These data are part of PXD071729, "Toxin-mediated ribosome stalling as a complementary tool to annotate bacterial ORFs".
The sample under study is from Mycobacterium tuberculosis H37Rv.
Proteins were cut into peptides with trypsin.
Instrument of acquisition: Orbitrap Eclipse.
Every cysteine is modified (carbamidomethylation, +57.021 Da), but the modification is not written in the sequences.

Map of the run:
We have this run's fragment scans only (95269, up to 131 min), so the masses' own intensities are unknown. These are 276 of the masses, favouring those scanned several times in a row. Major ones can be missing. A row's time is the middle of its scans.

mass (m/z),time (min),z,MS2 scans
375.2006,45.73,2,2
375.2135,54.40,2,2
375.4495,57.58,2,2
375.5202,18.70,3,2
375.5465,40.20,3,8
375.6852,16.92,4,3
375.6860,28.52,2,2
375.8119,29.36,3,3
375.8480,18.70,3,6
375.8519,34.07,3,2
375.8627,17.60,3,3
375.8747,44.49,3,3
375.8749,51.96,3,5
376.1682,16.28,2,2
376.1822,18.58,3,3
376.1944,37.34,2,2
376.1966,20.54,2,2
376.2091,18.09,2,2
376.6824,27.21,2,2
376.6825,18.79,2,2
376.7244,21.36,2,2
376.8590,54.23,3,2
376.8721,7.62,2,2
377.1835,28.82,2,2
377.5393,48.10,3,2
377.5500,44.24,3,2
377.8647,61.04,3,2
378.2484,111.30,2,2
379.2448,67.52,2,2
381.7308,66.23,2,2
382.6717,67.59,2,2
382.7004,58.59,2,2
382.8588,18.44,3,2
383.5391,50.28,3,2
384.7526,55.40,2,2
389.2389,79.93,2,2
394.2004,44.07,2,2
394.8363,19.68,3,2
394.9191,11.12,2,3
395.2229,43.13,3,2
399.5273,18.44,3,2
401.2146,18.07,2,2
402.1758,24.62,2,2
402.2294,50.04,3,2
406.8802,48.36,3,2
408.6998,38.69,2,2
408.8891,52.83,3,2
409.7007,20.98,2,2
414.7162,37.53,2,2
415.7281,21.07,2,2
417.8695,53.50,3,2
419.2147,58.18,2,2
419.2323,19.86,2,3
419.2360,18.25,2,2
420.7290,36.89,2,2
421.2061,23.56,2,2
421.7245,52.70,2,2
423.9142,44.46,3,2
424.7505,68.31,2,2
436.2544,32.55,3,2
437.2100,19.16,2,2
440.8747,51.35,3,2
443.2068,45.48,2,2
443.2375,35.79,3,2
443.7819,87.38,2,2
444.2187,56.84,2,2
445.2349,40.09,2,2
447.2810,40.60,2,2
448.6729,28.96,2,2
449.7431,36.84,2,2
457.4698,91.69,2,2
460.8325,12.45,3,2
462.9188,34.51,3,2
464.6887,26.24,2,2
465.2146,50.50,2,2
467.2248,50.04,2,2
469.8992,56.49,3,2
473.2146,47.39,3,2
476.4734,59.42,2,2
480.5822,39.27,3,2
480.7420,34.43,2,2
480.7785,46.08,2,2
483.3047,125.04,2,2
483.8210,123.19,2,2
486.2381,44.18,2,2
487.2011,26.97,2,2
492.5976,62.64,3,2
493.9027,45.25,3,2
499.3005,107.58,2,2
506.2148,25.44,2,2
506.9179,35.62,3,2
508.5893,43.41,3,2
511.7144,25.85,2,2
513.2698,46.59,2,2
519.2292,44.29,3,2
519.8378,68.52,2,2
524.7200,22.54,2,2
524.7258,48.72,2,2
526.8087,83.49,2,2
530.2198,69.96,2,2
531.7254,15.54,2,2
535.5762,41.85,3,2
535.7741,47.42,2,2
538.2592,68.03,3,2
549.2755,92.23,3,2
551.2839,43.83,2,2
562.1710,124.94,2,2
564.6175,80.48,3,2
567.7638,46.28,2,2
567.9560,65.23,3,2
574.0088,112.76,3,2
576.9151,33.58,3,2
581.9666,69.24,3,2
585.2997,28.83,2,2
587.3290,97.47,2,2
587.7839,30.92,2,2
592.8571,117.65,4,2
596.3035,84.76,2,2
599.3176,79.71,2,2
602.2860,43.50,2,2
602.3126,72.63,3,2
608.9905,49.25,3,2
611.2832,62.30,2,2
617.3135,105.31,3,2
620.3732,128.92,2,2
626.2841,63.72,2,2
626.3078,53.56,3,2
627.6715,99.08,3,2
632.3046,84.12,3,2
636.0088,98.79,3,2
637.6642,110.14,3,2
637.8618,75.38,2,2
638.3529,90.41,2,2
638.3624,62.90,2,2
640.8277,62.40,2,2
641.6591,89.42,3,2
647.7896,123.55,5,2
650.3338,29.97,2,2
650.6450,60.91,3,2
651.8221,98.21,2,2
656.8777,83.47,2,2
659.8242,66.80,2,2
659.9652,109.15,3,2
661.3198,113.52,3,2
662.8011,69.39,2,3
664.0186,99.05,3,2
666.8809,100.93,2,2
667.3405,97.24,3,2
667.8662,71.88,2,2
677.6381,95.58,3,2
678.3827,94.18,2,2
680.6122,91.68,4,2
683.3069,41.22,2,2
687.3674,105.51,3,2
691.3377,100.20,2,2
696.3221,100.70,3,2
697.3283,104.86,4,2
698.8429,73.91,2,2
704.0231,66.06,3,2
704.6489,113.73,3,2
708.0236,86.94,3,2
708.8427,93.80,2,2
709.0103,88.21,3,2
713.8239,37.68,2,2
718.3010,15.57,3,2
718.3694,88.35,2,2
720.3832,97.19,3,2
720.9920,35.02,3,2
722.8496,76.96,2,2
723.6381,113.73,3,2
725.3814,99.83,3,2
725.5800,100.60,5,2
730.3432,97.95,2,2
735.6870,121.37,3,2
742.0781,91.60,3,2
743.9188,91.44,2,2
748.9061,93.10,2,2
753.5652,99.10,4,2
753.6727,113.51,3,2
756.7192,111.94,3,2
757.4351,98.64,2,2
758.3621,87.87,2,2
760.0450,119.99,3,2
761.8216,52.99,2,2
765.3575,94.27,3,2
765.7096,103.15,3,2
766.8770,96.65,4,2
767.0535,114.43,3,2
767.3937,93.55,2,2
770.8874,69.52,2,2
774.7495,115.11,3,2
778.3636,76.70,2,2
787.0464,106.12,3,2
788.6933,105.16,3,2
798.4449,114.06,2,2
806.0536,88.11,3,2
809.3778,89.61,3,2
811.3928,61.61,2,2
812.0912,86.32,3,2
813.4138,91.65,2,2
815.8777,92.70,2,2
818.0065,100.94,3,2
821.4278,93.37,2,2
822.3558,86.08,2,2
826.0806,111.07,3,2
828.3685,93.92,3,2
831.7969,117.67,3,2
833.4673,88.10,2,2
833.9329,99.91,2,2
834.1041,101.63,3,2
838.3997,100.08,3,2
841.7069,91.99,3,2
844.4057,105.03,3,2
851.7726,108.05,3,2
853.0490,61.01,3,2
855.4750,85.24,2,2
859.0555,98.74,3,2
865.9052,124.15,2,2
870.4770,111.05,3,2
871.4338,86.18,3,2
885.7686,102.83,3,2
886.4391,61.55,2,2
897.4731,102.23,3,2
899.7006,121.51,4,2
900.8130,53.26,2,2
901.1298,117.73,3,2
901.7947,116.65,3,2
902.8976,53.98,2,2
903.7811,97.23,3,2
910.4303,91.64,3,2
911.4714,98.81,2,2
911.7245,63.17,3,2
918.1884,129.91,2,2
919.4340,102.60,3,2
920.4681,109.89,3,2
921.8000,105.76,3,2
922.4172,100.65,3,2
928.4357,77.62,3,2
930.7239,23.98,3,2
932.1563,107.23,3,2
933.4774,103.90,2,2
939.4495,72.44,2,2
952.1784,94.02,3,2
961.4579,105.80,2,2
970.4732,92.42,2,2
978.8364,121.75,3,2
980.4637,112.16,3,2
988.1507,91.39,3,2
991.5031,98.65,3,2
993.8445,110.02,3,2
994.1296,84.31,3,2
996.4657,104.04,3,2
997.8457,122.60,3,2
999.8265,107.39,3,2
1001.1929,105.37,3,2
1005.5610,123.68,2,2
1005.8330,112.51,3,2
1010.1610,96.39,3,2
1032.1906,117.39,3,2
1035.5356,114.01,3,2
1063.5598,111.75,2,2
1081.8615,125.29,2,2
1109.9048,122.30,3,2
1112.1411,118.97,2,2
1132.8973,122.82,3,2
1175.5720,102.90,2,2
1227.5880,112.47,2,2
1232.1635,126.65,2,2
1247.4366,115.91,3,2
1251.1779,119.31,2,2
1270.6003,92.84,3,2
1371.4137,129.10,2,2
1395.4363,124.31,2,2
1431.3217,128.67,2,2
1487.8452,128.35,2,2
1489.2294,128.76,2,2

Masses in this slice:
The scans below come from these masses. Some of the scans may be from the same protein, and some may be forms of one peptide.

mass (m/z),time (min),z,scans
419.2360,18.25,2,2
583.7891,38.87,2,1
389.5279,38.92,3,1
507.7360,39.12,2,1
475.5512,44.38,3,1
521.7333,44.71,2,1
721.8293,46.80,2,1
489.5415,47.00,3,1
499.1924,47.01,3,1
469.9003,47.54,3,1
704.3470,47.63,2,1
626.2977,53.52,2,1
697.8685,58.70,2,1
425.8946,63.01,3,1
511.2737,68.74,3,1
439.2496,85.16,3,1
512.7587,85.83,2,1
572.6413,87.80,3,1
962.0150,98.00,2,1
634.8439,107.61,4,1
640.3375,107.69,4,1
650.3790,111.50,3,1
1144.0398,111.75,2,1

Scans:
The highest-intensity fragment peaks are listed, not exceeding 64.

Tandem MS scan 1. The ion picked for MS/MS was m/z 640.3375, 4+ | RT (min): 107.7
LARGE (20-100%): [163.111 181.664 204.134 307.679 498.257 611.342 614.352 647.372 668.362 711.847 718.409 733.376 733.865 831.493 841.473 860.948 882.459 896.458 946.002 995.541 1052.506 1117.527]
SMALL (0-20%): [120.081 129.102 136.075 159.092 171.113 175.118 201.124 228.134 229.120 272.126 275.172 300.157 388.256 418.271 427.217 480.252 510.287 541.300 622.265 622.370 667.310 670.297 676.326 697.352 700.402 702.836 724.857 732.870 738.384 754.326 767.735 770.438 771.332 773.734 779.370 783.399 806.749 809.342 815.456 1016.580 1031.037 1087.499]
Proposed sequence: TPVEAIGVDLVAGADTSVAGVPELAGK, carrying a sodium ion in place of a proton (+21.982 Da) at an undetermined site (90%)
From: 5-methyltetrahydropteroyltriglutamate--homocysteine methyltransferase (metE, P9WK07)
Peak assignments: 204.134 is y2 | 275.172 is y3 | 388.256 is y4 | 614.352 is y6 | 307.679 is y6++ | 770.438 is y8 | 841.473 is y9 | 697.352 is y15++ | 732.870 is y16++ | 896.458 is y19++ | 946.002 is y20++ | 1031.037 is y22++ | 427.217 is b4 | 498.257 is b5 | 611.342 is b6 | 668.362 is b7 | 882.459 is b9 | 995.541 is b10 | 129.102 is y1-H2O | 480.252 is b5-H2O | 171.113 is a2 | 201.124 is int VE-CO | 228.134 is int VAG | 229.120 is int VE | 272.126 is int GVD | 300.157 is int VEA | 733.376 is y16++ iso1

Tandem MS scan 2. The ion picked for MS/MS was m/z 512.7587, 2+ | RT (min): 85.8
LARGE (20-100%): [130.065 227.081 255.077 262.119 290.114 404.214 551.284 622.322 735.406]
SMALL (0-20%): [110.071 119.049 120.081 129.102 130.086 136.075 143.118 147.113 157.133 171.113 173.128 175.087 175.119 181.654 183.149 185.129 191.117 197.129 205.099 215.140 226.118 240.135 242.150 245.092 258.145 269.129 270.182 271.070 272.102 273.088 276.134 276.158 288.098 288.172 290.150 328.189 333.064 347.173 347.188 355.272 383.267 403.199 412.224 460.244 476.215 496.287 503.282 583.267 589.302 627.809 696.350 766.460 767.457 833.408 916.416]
Proposed sequence: SW[Oxidation]LAFGAEK (75%)
From: 5-methyltetrahydropteroyltriglutamate--homocysteine methyltransferase (metE, P9WK07), if the peptide is right
Peak assignments: 147.113 is y1 | 276.158 is y2 | 404.214 is y4 | 551.284 is y5 | 622.322 is y6 | 735.406 is y7 | 290.114 is b2 | 403.199 is b3 | 129.102 is y1-H2O | 130.086 is y1-NH3 | 258.145 is y2-H2O | 460.244 is y8-H2O++ | 272.102 is b2-H2O | 262.119 is a2 | 157.133 is int LA-CO | 185.129 is int LA | 205.099 is int FG | 276.134 is int AFG | 347.173 is int AFGA | 120.081 is imm(F)

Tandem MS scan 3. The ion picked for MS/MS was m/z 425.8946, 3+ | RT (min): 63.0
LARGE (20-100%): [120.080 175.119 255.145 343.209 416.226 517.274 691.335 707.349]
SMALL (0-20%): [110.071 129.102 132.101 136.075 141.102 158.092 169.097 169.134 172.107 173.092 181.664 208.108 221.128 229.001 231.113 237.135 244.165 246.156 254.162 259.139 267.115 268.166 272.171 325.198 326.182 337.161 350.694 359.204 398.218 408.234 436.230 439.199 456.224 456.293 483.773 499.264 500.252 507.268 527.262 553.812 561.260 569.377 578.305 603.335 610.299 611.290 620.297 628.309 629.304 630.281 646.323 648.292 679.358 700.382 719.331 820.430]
Proposed sequence: QPFTATITGSPR (99%)
From: 5-methyltetrahydropteroyltriglutamate--homocysteine methyltransferase (metE, P9WK07)
Peak assignments: 175.119 is y1 | 272.171 is y2 | 359.204 is y3 | 416.226 is y4 | 517.274 is y5 | 259.139 is y5++ | 646.323 is b6 | 158.092 is y1-NH3 | 254.162 is y2-H2O | 255.145 is y2-NH3 | 398.218 is y4-H2O | 499.264 is y5-H2O | 500.252 is y5-NH3 | 208.108 is b2-H2O | 456.224 is b4-H2O | 527.262 is b5-H2O | 628.309 is b6-H2O | 629.304 is b6-NH3 | 120.080 is imm(F)
Probably co-isolated: GAAHVAAELIPAR (3+, m/z 425.91): 246.156 is y2 | 337.161 is b4 | 343.209 is y3 | 436.230 is b5 | 456.293 is y4 | 507.268 is b6 | 569.377 is y5 | 578.305 is b7 | 707.349 is b8 | 820.430 is b9

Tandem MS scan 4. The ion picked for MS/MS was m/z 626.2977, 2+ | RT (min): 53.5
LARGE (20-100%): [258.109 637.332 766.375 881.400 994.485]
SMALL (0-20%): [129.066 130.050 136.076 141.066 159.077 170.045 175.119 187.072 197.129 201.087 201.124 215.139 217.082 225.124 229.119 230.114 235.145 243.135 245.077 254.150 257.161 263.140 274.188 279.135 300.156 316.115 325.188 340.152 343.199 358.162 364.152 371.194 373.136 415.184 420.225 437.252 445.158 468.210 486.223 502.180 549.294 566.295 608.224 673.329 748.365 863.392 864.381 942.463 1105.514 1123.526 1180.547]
Proposed sequence: AGEIDEAEYVR (99%)
From: 5-methyltetrahydropteroyltriglutamate--homocysteine methyltransferase (metE, P9WK07)
Peak assignments: 175.119 is y1 | 274.188 is y2 | 437.252 is y3 | 566.295 is y4 | 637.332 is y5 | 766.375 is y6 | 881.400 is y7 | 994.485 is y8 | 1123.526 is y9 | 1180.547 is y10 | 129.066 is b2 | 258.109 is b3 | 371.194 is b4 | 486.223 is b5 | 257.161 is y2-NH3 | 420.225 is y3-NH3 | 748.365 is y6-H2O | 863.392 is y7-H2O | 864.381 is y7-NH3 | 1105.514 is y9-H2O | 468.210 is b5-H2O | 230.114 is a3 | 343.199 is a4 | 159.077 is int GE-CO | 187.072 is int GE | 201.087 is int EA | 201.124 is int ID-CO | 215.139 is int EI-CO | 217.082 is int DE-CO | 225.124 is int EI-H2O | 229.119 is int ID | 235.145 is int YV-CO | 243.135 is int EI | 245.077 is int DE | 263.140 is int YV | 300.156 is int GEI | 316.115 is int DEA | 340.152 is int EID-H2O | 358.162 is int EID | 364.152 is int AEY | 415.184 is int GEID | 445.158 is int DEAE | 136.076 is imm(Y)

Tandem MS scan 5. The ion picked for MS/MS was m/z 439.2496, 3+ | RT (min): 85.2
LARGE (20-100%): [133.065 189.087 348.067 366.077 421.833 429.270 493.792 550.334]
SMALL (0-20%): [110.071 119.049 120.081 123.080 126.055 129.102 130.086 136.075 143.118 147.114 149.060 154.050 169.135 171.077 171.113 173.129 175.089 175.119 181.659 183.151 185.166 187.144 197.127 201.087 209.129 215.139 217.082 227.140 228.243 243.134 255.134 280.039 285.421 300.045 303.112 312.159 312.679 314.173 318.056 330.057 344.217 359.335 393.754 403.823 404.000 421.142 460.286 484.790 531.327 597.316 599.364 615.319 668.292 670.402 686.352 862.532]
Proposed sequence: SELEAVAATLRR (99%)
From: 5-methyltetrahydropteroyltriglutamate--homocysteine methyltransferase (metE, P9WK07)
Peak assignments: 175.119 is y1 | 344.217 is y6++ | 393.754 is y7++ | 429.270 is y8++ | 493.792 is y9++ | 550.334 is y10++ | 217.082 is b2 | 599.364 is y5-NH3 | 670.402 is y6-NH3 | 484.790 is y9-H2O++ | 312.159 is b3-H2O | 189.087 is a2 | 314.173 is int LEA

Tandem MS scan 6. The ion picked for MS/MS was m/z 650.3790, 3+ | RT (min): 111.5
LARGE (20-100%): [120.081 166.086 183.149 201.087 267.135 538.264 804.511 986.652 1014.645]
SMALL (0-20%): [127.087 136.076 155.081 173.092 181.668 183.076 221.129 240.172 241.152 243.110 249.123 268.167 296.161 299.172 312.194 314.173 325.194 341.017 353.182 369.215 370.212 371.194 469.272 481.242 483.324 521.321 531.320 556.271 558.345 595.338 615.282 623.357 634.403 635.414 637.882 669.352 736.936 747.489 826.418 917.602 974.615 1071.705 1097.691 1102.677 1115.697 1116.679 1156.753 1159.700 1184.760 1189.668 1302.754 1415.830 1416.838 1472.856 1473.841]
Proposed sequence: EALGQGIPARPVIIGPITF (99%)
From: 5-methyltetrahydropteroyltriglutamate--homocysteine methyltransferase (metE, P9WK07)
Peak assignments: 166.086 is y1 | 267.135 is y2 | 201.087 is b2 | 314.173 is b3 | 371.194 is b4 | 556.271 is b6 | 669.352 is b7 | 1189.668 is b12 | 595.338 is b12++ | 1302.754 is b13 | 1415.830 is b14 | 1472.856 is b15 | 736.936 is b15++ | 249.123 is y2-H2O | 183.076 is b2-H2O | 296.161 is b3-H2O | 353.182 is b4-H2O | 481.242 is b5-H2O | 538.264 is b6-H2O | 173.092 is a2 | 127.087 is int GP-CO | 155.081 is int GP | 243.110 is int GQG | 268.167 is int GIP | 299.172 is int LGQ | 312.194 is int PIT | 369.215 is int GPIT | 521.321 is int PARPV | 634.403 is int PARPVI | 120.081 is imm(F) | 1416.838 is b14 iso1

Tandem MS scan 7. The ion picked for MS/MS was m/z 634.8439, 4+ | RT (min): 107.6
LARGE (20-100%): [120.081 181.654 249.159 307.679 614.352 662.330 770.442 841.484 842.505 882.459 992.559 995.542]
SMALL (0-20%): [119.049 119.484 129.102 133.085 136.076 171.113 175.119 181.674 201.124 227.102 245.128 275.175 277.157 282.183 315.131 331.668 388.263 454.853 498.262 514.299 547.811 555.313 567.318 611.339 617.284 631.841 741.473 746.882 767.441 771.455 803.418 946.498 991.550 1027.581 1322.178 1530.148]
Against scan 1, this peptide measures about 21.97 Da lighter. Shared peaks include that scan's b9, b10, y3, y4, y6, y6++, y8 and y9.
Proposed sequence: TPVEAIGVDLVAGADTSVAGVPELAGK (90%)
From: 5-methyltetrahydropteroyltriglutamate--homocysteine methyltransferase (metE, P9WK07)
Peak assignments: 275.175 is y3 | 388.263 is y4 | 614.352 is y6 | 307.679 is y6++ | 770.442 is y8 | 841.484 is y9 | 1027.581 is y11 | 514.299 is y11++ | 498.262 is b5 | 611.339 is b6 | 767.441 is b8 | 882.459 is b9 | 995.542 is b10 | 129.102 is y1-H2O | 171.113 is a2 | 227.102 is int PE | 315.131 is int AGAD | 567.318 is int PVEAIG

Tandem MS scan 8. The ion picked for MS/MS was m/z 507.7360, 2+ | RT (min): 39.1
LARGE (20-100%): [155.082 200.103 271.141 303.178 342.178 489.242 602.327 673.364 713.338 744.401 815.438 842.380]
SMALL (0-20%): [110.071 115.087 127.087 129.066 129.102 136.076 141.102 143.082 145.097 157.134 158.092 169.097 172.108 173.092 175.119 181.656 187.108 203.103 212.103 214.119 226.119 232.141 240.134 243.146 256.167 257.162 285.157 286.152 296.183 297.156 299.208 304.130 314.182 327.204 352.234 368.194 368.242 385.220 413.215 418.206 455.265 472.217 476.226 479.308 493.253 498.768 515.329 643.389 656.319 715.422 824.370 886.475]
Proposed sequence: ATEGYW[Trp->Kynurenin]AGR (90%)
From: 5-methyltetrahydropteroyltriglutamate--homocysteine methyltransferase (metE, P9WK07)
Peak assignments: 175.119 is y1 | 232.141 is y2 | 303.178 is y3 | 493.253 is y4 | 656.319 is y5 | 713.338 is y6 | 842.380 is y7 | 472.217 is y8++ | 173.092 is b2 | 158.092 is y1-NH3 | 286.152 is y3-NH3 | 476.226 is y4-NH3 | 824.370 is y7-H2O | 155.082 is b2-H2O | 145.097 is a2 | 136.076 is imm(Y)

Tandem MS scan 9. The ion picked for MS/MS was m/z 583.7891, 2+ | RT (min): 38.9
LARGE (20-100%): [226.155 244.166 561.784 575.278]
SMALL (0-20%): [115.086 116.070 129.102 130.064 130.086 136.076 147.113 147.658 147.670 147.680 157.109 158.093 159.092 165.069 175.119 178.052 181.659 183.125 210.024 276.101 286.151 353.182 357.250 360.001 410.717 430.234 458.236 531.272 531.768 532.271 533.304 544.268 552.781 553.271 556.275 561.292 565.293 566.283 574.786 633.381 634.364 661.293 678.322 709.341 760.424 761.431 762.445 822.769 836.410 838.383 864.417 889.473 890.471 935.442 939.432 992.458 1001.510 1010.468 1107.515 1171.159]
Proposed sequence: RATEGYWAGR (99%)
From: 5-methyltetrahydropteroyltriglutamate--homocysteine methyltransferase (metE, P9WK07)
Peak assignments: 175.119 is y1 | 709.341 is y6 | 838.383 is y7 | 939.432 is y8 | 1010.468 is y9 | 458.236 is b4 | 678.322 is b6 | 935.442 is b8 | 992.458 is b9 | 157.109 is y1-H2O | 158.093 is y1-NH3 | 286.151 is y3-NH3 | 661.293 is b6-NH3 | 574.786 is parent-H2O++ | 575.278 is parent-NH3++ | 136.076 is imm(Y) | 159.092 is imm(W)

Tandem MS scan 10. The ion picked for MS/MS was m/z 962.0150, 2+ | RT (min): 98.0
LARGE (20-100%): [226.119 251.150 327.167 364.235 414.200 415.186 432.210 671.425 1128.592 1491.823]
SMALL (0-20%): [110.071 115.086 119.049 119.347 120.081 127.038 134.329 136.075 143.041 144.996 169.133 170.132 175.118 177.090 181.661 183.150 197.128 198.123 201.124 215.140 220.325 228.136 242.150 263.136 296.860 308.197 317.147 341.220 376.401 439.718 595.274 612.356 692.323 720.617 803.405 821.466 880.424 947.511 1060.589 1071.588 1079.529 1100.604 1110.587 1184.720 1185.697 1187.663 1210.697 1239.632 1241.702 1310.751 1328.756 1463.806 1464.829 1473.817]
Proposed sequence: LHLPPLPTTTIGSYPQTS (90%)
From: 5-methyltetrahydropteroyltriglutamate--homocysteine methyltransferase (metE, P9WK07)
Peak assignments: 432.210 is y4 | 595.274 is y5 | 251.150 is b2 | 364.235 is b3 | 671.425 is b6 | 1328.756 is b13 | 1491.823 is b14 | 317.147 is y3-H2O | 414.200 is y4-H2O | 415.186 is y4-NH3 | 612.356 is b12-H2O++ | 1310.751 is b13-H2O | 1473.817 is b14-H2O | 197.128 is int TI-H2O | 198.123 is int PQ-CO | 215.140 is int TI | 226.119 is int PQ | 308.197 is int LPP | 327.167 is int PQT | 110.071 is imm(H) | 136.075 is imm(Y)

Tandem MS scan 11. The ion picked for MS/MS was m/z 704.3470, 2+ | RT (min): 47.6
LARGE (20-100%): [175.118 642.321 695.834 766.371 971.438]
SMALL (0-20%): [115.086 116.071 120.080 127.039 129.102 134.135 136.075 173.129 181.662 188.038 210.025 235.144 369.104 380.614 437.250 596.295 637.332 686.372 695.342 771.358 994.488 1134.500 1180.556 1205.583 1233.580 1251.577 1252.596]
Compared with scan 4, the neutral mass is about 156.10 Da heavier. The peaks in common include that scan's y1, y3, y5, y6, y8 and y10. Moved by the same mass: that scan's b5 to 642.321 (b6 here).
Proposed sequence: RAGEIDEAEYVR (99%)
From: 5-methyltetrahydropteroyltriglutamate--homocysteine methyltransferase (metE, P9WK07)
Peak assignments: 175.118 is y1 | 437.250 is y3 | 637.332 is y5 | 766.371 is y6 | 994.488 is y8 | 1180.556 is y10 | 1251.577 is y11 | 642.321 is b6 | 771.358 is b7 | 971.438 is b9 | 1134.500 is b10 | 1233.580 is b11 | 1205.583 is a11 | 695.342 is parent-H2O++ | 695.834 is parent-NH3++ | 136.075 is imm(Y)

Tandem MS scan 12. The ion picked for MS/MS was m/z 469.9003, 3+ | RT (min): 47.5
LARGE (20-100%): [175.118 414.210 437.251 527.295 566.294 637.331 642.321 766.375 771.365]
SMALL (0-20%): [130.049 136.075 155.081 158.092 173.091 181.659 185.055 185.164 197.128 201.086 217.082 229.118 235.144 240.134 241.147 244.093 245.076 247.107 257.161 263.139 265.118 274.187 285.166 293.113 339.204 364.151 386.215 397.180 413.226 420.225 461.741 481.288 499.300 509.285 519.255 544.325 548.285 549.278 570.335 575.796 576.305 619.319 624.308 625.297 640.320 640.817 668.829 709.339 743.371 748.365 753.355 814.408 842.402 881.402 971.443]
The same neutral mass as scan 11, at another charge and at about the same time. Recurring here: scan 11's b6, b7, b9, y1, y3, y5 and y6.
Proposed sequence: RAGEIDEAEYVR (99%)
From: 5-methyltetrahydropteroyltriglutamate--homocysteine methyltransferase (metE, P9WK07)
Peak assignments: 175.118 is y1 | 274.187 is y2 | 437.251 is y3 | 566.294 is y4 | 637.331 is y5 | 766.375 is y6 | 881.402 is y7 | 285.166 is b3 | 414.210 is b4 | 527.295 is b5 | 642.321 is b6 | 771.365 is b7 | 842.402 is b8 | 971.443 is b9 | 158.092 is y1-NH3 | 257.161 is y2-NH3 | 420.225 is y3-NH3 | 548.285 is y4-H2O | 619.319 is y5-H2O | 748.365 is y6-H2O | 397.180 is b4-NH3 | 509.285 is b5-H2O | 624.308 is b6-H2O | 625.297 is b6-NH3 | 753.355 is b7-H2O | 386.215 is a4 | 499.300 is a5 | 743.371 is a7 | 814.408 is a8 | 173.091 is int EA-CO | 201.086 is int EA | 217.082 is int DE-CO | 229.118 is int ID | 235.144 is int YV-CO | 245.076 is int DE | 263.139 is int YV | 265.118 is int EY-CO | 293.113 is int EY | 364.151 is int AEY | 136.075 is imm(Y)

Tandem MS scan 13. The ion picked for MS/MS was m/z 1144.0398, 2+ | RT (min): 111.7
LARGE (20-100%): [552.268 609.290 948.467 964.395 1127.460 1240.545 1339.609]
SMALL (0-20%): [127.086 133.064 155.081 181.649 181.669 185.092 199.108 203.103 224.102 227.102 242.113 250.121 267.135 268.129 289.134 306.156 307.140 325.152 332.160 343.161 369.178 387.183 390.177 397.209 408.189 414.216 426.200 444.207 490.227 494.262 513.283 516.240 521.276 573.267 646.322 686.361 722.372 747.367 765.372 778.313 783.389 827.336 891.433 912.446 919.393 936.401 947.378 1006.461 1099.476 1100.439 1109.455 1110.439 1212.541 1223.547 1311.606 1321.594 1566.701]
Proposed sequence: WFDTNYHYLVPEIGPSTTF (99%)
From: 5-methyltetrahydropteroyltriglutamate--homocysteine methyltransferase (metE, P9WK07)
Peak assignments: 267.135 is y2 | 552.268 is y5 | 609.290 is y6 | 722.372 is y7 | 948.467 is y9 | 827.336 is b6 | 964.395 is b7 | 1127.460 is b8 | 1240.545 is b9 | 1339.609 is b10 | 1109.455 is b8-H2O | 1110.439 is b8-NH3 | 1321.594 is b10-H2O | 936.401 is a7 | 1212.541 is a9 | 127.086 is int GP-CO | 155.081 is int GP | 185.092 is int PS | 199.108 is int PE-CO | 203.103 is int TT | 224.102 is int GPS-H2O | 227.102 is int PE | 242.113 is int GPS | 343.161 is int GPST | 397.209 is int PEIG | 414.216 is int HYL | 494.262 is int PEIGP | 513.283 is int HYLV

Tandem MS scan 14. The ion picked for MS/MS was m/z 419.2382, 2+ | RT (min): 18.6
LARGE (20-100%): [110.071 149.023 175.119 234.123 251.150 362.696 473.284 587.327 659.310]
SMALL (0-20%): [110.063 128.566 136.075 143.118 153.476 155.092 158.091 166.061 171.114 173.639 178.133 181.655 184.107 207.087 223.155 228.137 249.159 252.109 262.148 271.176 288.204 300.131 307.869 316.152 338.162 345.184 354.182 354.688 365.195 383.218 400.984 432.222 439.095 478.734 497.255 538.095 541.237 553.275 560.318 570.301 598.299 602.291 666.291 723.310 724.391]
Proposed sequence: LHNGQIR (80%)
From: 5-methyltetrahydropteroyltriglutamate--homocysteine methyltransferase (metE, P9WK07), if the peptide is right
Peak assignments: 175.119 is y1 | 288.204 is y2 | 473.284 is y4 | 587.327 is y5 | 724.391 is y6 | 362.696 is y6++ | 251.150 is b2 | 365.195 is b3 | 158.091 is y1-NH3 | 271.176 is y2-NH3 | 570.301 is y5-NH3 | 354.182 is y6-NH3++ | 223.155 is a2 | 252.109 is int HN | 300.131 is int NGQ | 110.071 is imm(H)

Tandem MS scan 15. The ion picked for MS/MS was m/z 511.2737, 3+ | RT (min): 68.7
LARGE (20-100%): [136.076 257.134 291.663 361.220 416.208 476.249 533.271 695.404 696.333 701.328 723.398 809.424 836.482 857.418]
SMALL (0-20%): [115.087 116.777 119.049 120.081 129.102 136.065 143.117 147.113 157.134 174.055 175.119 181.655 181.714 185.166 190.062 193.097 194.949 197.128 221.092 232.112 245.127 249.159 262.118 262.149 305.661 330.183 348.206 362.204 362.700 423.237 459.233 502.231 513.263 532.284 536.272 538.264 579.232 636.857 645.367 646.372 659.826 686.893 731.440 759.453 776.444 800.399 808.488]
Proposed sequence: CVRPPILYGDVSR (99%)
From: 5-methyltetrahydropteroyltriglutamate--homocysteine methyltransferase (metE, P9WK07)
Peak assignments: 175.119 is y1 | 262.149 is y2 | 361.220 is y3 | 476.249 is y4 | 533.271 is y5 | 696.333 is y6 | 809.424 is y7 | 636.857 is y11++ | 416.208 is b3 | 513.263 is b4 | 257.134 is b4++ | 305.661 is b5++ | 723.398 is b6 | 362.204 is b6++ | 836.482 is b7 | 245.127 is y2-NH3 | 232.112 is a2 | 695.404 is a6 | 808.488 is a7 | 193.097 is int YG-CO | 221.092 is int YG | 136.076 is imm(Y)

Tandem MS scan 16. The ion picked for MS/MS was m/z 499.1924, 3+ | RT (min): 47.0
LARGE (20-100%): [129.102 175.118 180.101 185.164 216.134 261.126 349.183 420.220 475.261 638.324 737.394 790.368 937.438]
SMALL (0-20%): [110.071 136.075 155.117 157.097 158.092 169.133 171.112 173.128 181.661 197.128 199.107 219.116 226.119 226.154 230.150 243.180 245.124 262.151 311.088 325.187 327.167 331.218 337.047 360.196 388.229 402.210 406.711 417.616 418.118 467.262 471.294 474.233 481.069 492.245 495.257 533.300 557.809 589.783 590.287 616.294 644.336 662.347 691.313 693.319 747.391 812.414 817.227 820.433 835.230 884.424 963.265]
Proposed sequence: DGHDAVADEIASSR and an iron(III) ion in place of three protons (+52.911 Da), position not fixed by the fragments (40%)
From: 5-methyltetrahydropteroyltriglutamate--homocysteine methyltransferase (metE, P9WK07), if the peptide is right
Peak assignments: 175.118 is y1 | 262.151 is y2 | 349.183 is y3 | 420.220 is y4 | 533.300 is y5 | 662.347 is y6 | 417.616 is b8++ | 963.265 is b9 | 158.092 is y1-NH3 | 245.124 is y2-NH3 | 402.210 is y4-H2O | 644.336 is y6-H2O | 110.071 is imm(H)

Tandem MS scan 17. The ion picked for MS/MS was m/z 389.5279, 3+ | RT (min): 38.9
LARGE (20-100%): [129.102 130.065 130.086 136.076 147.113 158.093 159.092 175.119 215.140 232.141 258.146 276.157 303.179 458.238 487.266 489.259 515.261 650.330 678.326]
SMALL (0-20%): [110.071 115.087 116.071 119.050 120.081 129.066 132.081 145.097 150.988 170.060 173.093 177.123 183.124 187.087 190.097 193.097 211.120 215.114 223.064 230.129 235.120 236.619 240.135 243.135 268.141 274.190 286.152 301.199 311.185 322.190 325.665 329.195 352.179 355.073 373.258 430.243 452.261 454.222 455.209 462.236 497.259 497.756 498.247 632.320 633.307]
The same neutral mass as scan 9, in a different charge state and at about the same time. Recurring here: that scan's b4, b6 and y1.
Proposed sequence: RATEGYWAGR (99%)
From: 5-methyltetrahydropteroyltriglutamate--homocysteine methyltransferase (metE, P9WK07)
Peak assignments: 175.119 is y1 | 232.141 is y2 | 303.179 is y3 | 489.259 is y4 | 329.195 is b3 | 458.238 is b4 | 515.261 is b5 | 678.326 is b6 | 158.093 is y1-NH3 | 215.114 is y2-NH3 | 286.152 is y3-NH3 | 236.619 is y4-NH3++ | 211.120 is b2-NH3 | 311.185 is b3-H2O | 301.199 is a3 | 430.243 is a4 | 487.266 is a5 | 650.330 is a6 | 129.066 is int AG | 145.097 is int AT-CO | 173.093 is int AT | 136.076 is imm(Y) | 159.092 is imm(W)

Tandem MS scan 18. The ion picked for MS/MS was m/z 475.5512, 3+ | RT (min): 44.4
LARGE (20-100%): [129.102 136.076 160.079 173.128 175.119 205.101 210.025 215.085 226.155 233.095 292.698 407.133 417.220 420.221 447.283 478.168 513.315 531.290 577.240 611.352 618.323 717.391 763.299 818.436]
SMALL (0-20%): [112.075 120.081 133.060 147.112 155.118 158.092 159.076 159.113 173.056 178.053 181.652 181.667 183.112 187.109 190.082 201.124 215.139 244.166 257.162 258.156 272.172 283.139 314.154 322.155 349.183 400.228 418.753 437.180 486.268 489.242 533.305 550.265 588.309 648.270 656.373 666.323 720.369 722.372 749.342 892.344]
Proposed sequence: DGHD[Dehydrated]AVADEIASSR (65%); alternatively D[Dehydrated]GHDAVADEIASSR (20%)
The fragments leave the site open.
From: 5-methyltetrahydropteroyltriglutamate--homocysteine methyltransferase (metE, P9WK07)
Peak assignments (first sequence): 175.119 is y1 | 349.183 is y3 | 420.221 is y4 | 533.305 is y5 | 173.056 is b2 | 407.133 is b4 | 478.168 is b5 | 577.240 is b6 | 648.270 is b7 | 763.299 is b8 | 892.344 is b9 | 158.092 is y1-NH3

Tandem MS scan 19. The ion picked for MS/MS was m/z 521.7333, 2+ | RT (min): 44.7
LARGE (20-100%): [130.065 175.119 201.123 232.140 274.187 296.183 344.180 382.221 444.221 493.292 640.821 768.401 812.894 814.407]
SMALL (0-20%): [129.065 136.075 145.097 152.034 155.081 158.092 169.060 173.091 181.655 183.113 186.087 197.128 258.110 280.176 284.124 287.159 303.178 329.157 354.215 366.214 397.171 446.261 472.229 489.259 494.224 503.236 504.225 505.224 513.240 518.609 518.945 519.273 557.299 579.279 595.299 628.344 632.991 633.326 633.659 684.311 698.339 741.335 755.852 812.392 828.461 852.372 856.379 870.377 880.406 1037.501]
Against scan 8, this peptide measures about 27.99 Da heavier. Shared peaks include that scan's b2, y1, y2 and y3. Moved by the same mass: that scan's y5 to 684.311, y6 to 741.335, y7 to 870.377.
Proposed sequence: ATEGYW[Dioxidation]AGR (50%)
From: 5-methyltetrahydropteroyltriglutamate--homocysteine methyltransferase (metE, P9WK07), if the peptide is right
Peak assignments: 175.119 is y1 | 232.140 is y2 | 303.178 is y3 | 684.311 is y5 | 741.335 is y6 | 870.377 is y7 | 173.091 is b2 | 158.092 is y1-NH3 | 503.236 is y4-H2O | 504.225 is y4-NH3 | 852.372 is y7-H2O | 155.081 is b2-H2O | 284.124 is b3-H2O | 145.097 is a2 | 136.075 is imm(Y)

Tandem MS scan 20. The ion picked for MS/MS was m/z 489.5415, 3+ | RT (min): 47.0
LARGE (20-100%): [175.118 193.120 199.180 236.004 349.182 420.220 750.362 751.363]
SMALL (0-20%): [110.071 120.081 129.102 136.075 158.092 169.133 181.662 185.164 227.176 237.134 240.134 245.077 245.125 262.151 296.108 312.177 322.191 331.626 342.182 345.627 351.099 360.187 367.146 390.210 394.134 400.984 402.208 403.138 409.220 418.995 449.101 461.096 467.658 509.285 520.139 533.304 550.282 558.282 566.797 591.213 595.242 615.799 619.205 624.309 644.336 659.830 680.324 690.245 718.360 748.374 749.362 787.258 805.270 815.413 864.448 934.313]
Proposed sequence: DGHDAVADEIASSR and an aluminium ion in place of three protons (+23.958 Da), position not fixed by the fragments (90%)
From: 5-methyltetrahydropteroyltriglutamate--homocysteine methyltransferase (metE, P9WK07)
Peak assignments: 175.118 is y1 | 262.151 is y2 | 349.182 is y3 | 420.220 is y4 | 533.304 is y5 | 449.101 is b4 | 520.139 is b5 | 619.205 is b6 | 690.245 is b7 | 345.627 is b7++ | 805.270 is b8 | 403.138 is b8++ | 934.313 is b9 | 467.658 is b9++ | 158.092 is y1-NH3 | 245.125 is y2-NH3 | 402.208 is y4-H2O | 644.336 is y6-H2O | 787.258 is b8-H2O | 394.134 is b8-H2O++ | 591.213 is a6 | 245.077 is int DE | 110.071 is imm(H)

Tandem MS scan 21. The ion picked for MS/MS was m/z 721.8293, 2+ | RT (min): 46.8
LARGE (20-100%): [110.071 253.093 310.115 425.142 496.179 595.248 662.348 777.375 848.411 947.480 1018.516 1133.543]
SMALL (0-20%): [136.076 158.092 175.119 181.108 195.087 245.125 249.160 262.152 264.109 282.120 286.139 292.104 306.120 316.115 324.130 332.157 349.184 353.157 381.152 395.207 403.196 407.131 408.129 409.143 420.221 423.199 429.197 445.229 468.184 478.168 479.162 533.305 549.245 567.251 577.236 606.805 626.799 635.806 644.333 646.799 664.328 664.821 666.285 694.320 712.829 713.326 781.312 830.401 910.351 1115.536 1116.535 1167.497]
Against scan 20, this peptide measures about 23.96 Da lighter. Recurring here: that scan's y1, y2, y3, y4 and y5. Moved by the same mass: scan 20's b4 to 425.142, b5 to 496.179, b6 to 595.248, b7 to 666.285, b8 to 781.312.
Proposed sequence: DGHDAVADEIASSR (99%)
From: 5-methyltetrahydropteroyltriglutamate--homocysteine methyltransferase (metE, P9WK07)
Peak assignments: 175.119 is y1 | 262.152 is y2 | 349.184 is y3 | 420.221 is y4 | 533.305 is y5 | 662.348 is y6 | 777.375 is y7 | 848.411 is y8 | 947.480 is y9 | 1018.516 is y10 | 1133.543 is y11 | 635.806 is y12++ | 310.115 is b3 | 425.142 is b4 | 496.179 is b5 | 595.248 is b6 | 666.285 is b7 | 781.312 is b8 | 910.351 is b9 | 158.092 is y1-NH3 | 245.125 is y2-NH3 | 332.157 is y3-NH3 | 403.196 is y4-NH3 | 644.333 is y6-H2O | 830.401 is y8-H2O | 1115.536 is y11-H2O | 626.799 is y12-H2O++ | 292.104 is b3-H2O | 407.131 is b4-H2O | 478.168 is b5-H2O | 577.236 is b6-H2O | 282.120 is a3 | 468.184 is a5 | 567.251 is a6 | 712.829 is parent-H2O++ | 195.087 is int GH | 253.093 is int HD | 286.139 is int DAV | 316.115 is int ADE | 324.130 is int HDA | 381.152 is int GHDA | 423.199 is int HDAV | 429.197 is int ADEI | 110.071 is imm(H) | 1116.535 is y11-H2O iso1

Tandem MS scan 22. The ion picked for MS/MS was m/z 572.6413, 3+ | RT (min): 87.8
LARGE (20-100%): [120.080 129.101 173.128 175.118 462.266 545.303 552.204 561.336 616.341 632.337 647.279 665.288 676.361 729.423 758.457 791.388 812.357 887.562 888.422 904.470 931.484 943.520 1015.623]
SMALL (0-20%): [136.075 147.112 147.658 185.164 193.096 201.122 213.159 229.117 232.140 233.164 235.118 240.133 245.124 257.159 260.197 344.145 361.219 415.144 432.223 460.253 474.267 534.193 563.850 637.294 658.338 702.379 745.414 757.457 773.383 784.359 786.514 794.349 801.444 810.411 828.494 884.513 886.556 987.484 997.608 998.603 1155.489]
Proposed sequence: MRQEITEVIALQER (90%)
From: 5-methyltetrahydropteroyltriglutamate--homocysteine methyltransferase (metE, P9WK07)
Peak assignments: 175.118 is y1 | 432.223 is y3 | 545.303 is y4 | 616.341 is y5 | 729.423 is y6 | 828.494 is y7 | 658.338 is b5 | 888.422 is b7 | 987.484 is b8
Probably co-isolated: HPDSDIFLDDVTVSR (3+, m/z 572.61): 235.118 is b2 | 361.219 is y3 | 462.266 is y4 | 552.204 is b5 | 561.336 is y5 | 665.288 is b6 | 676.361 is y6 | 791.388 is y7 | 812.357 is b7 | 904.470 is y8 | 1155.489 is b10

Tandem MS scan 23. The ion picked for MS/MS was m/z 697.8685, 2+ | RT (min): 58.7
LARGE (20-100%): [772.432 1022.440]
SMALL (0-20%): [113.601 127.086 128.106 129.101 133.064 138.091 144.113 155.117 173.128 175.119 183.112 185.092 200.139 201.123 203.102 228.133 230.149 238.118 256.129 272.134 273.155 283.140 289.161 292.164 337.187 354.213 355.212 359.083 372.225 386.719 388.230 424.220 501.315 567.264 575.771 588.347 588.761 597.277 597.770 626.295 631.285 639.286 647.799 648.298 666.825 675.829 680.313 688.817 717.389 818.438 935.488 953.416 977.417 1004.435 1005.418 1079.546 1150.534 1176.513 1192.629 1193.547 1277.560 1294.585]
Proposed sequence: TTIGSYPQTSAIR (75%)
From: 5-methyltetrahydropteroyltriglutamate--homocysteine methyltransferase (metE, P9WK07), if the peptide is right
Peak assignments: 175.119 is y1 | 772.432 is y7 | 386.719 is y7++ | 935.488 is y8 | 1079.546 is y10 | 1192.629 is y11 | 203.102 is b2 | 185.092 is b2-H2O

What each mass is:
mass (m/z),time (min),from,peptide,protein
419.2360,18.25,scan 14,LHNGQIR (uncertain),"metE, if the peptide is right"
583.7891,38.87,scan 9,RATEGYWAGR,metE
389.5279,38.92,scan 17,RATEGYWAGR,metE
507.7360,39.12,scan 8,ATEGYW[Trp->Kynurenin]AGR,metE
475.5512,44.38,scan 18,DGHD[Dehydrated]AVADEIASSR (site uncertain),metE
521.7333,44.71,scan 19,ATEGYW[Dioxidation]AGR (uncertain),"metE, if the peptide is right"
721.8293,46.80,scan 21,DGHDAVADEIASSR,metE
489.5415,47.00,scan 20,DGHDAVADEIASSR with an aluminium ion in place of three protons (+23.958 Da); the site is not settled,metE
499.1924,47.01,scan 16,DGHDAVADEIASSR with an iron(III) ion in place of three protons (+52.911 Da) (unlocalised) (only a guess),"metE, if the peptide is right"
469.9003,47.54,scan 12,RAGEIDEAEYVR,metE
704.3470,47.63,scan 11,RAGEIDEAEYVR,metE
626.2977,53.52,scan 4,AGEIDEAEYVR,metE
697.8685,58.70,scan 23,TTIGSYPQTSAIR (uncertain),"metE, if the peptide is right"
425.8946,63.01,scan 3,QPFTATITGSPR,metE
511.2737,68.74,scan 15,CVRPPILYGDVSR,metE
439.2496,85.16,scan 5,SELEAVAATLRR,metE
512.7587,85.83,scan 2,SW[Oxidation]LAFGAEK (uncertain),"metE, if the peptide is right"
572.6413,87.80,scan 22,MRQEITEVIALQER,metE
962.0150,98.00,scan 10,LHLPPLPTTTIGSYPQTS,metE
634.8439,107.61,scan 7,TPVEAIGVDLVAGADTSVAGVPELAGK,metE
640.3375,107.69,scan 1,TPVEAIGVDLVAGADTSVAGVPELAGK + a sodium ion in place of a proton (+21.982 Da) (site open),metE
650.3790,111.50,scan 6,EALGQGIPARPVIIGPITF,metE
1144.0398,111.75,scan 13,WFDTNYHYLVPEIGPSTTF,metE

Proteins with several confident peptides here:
- Scans 1, 3, 4, 5, 6, 7, 8, 9, 10, 11, 12, 13, 15, 17, 18, 20, 21 and 22: 13 peptides of 5-methyltetrahydropteroyltriglutamate--homocysteine methyltransferase (metE, P9WK07). These scans cover residues 8-19, 28-37, 41-52, 119-137, 150-168, 261-287, 369-382, 427-444, 454-465, 467-480 and 522-534 of its 759 residues. Scans 2, 14, 16, 19 and 23 may belong here too.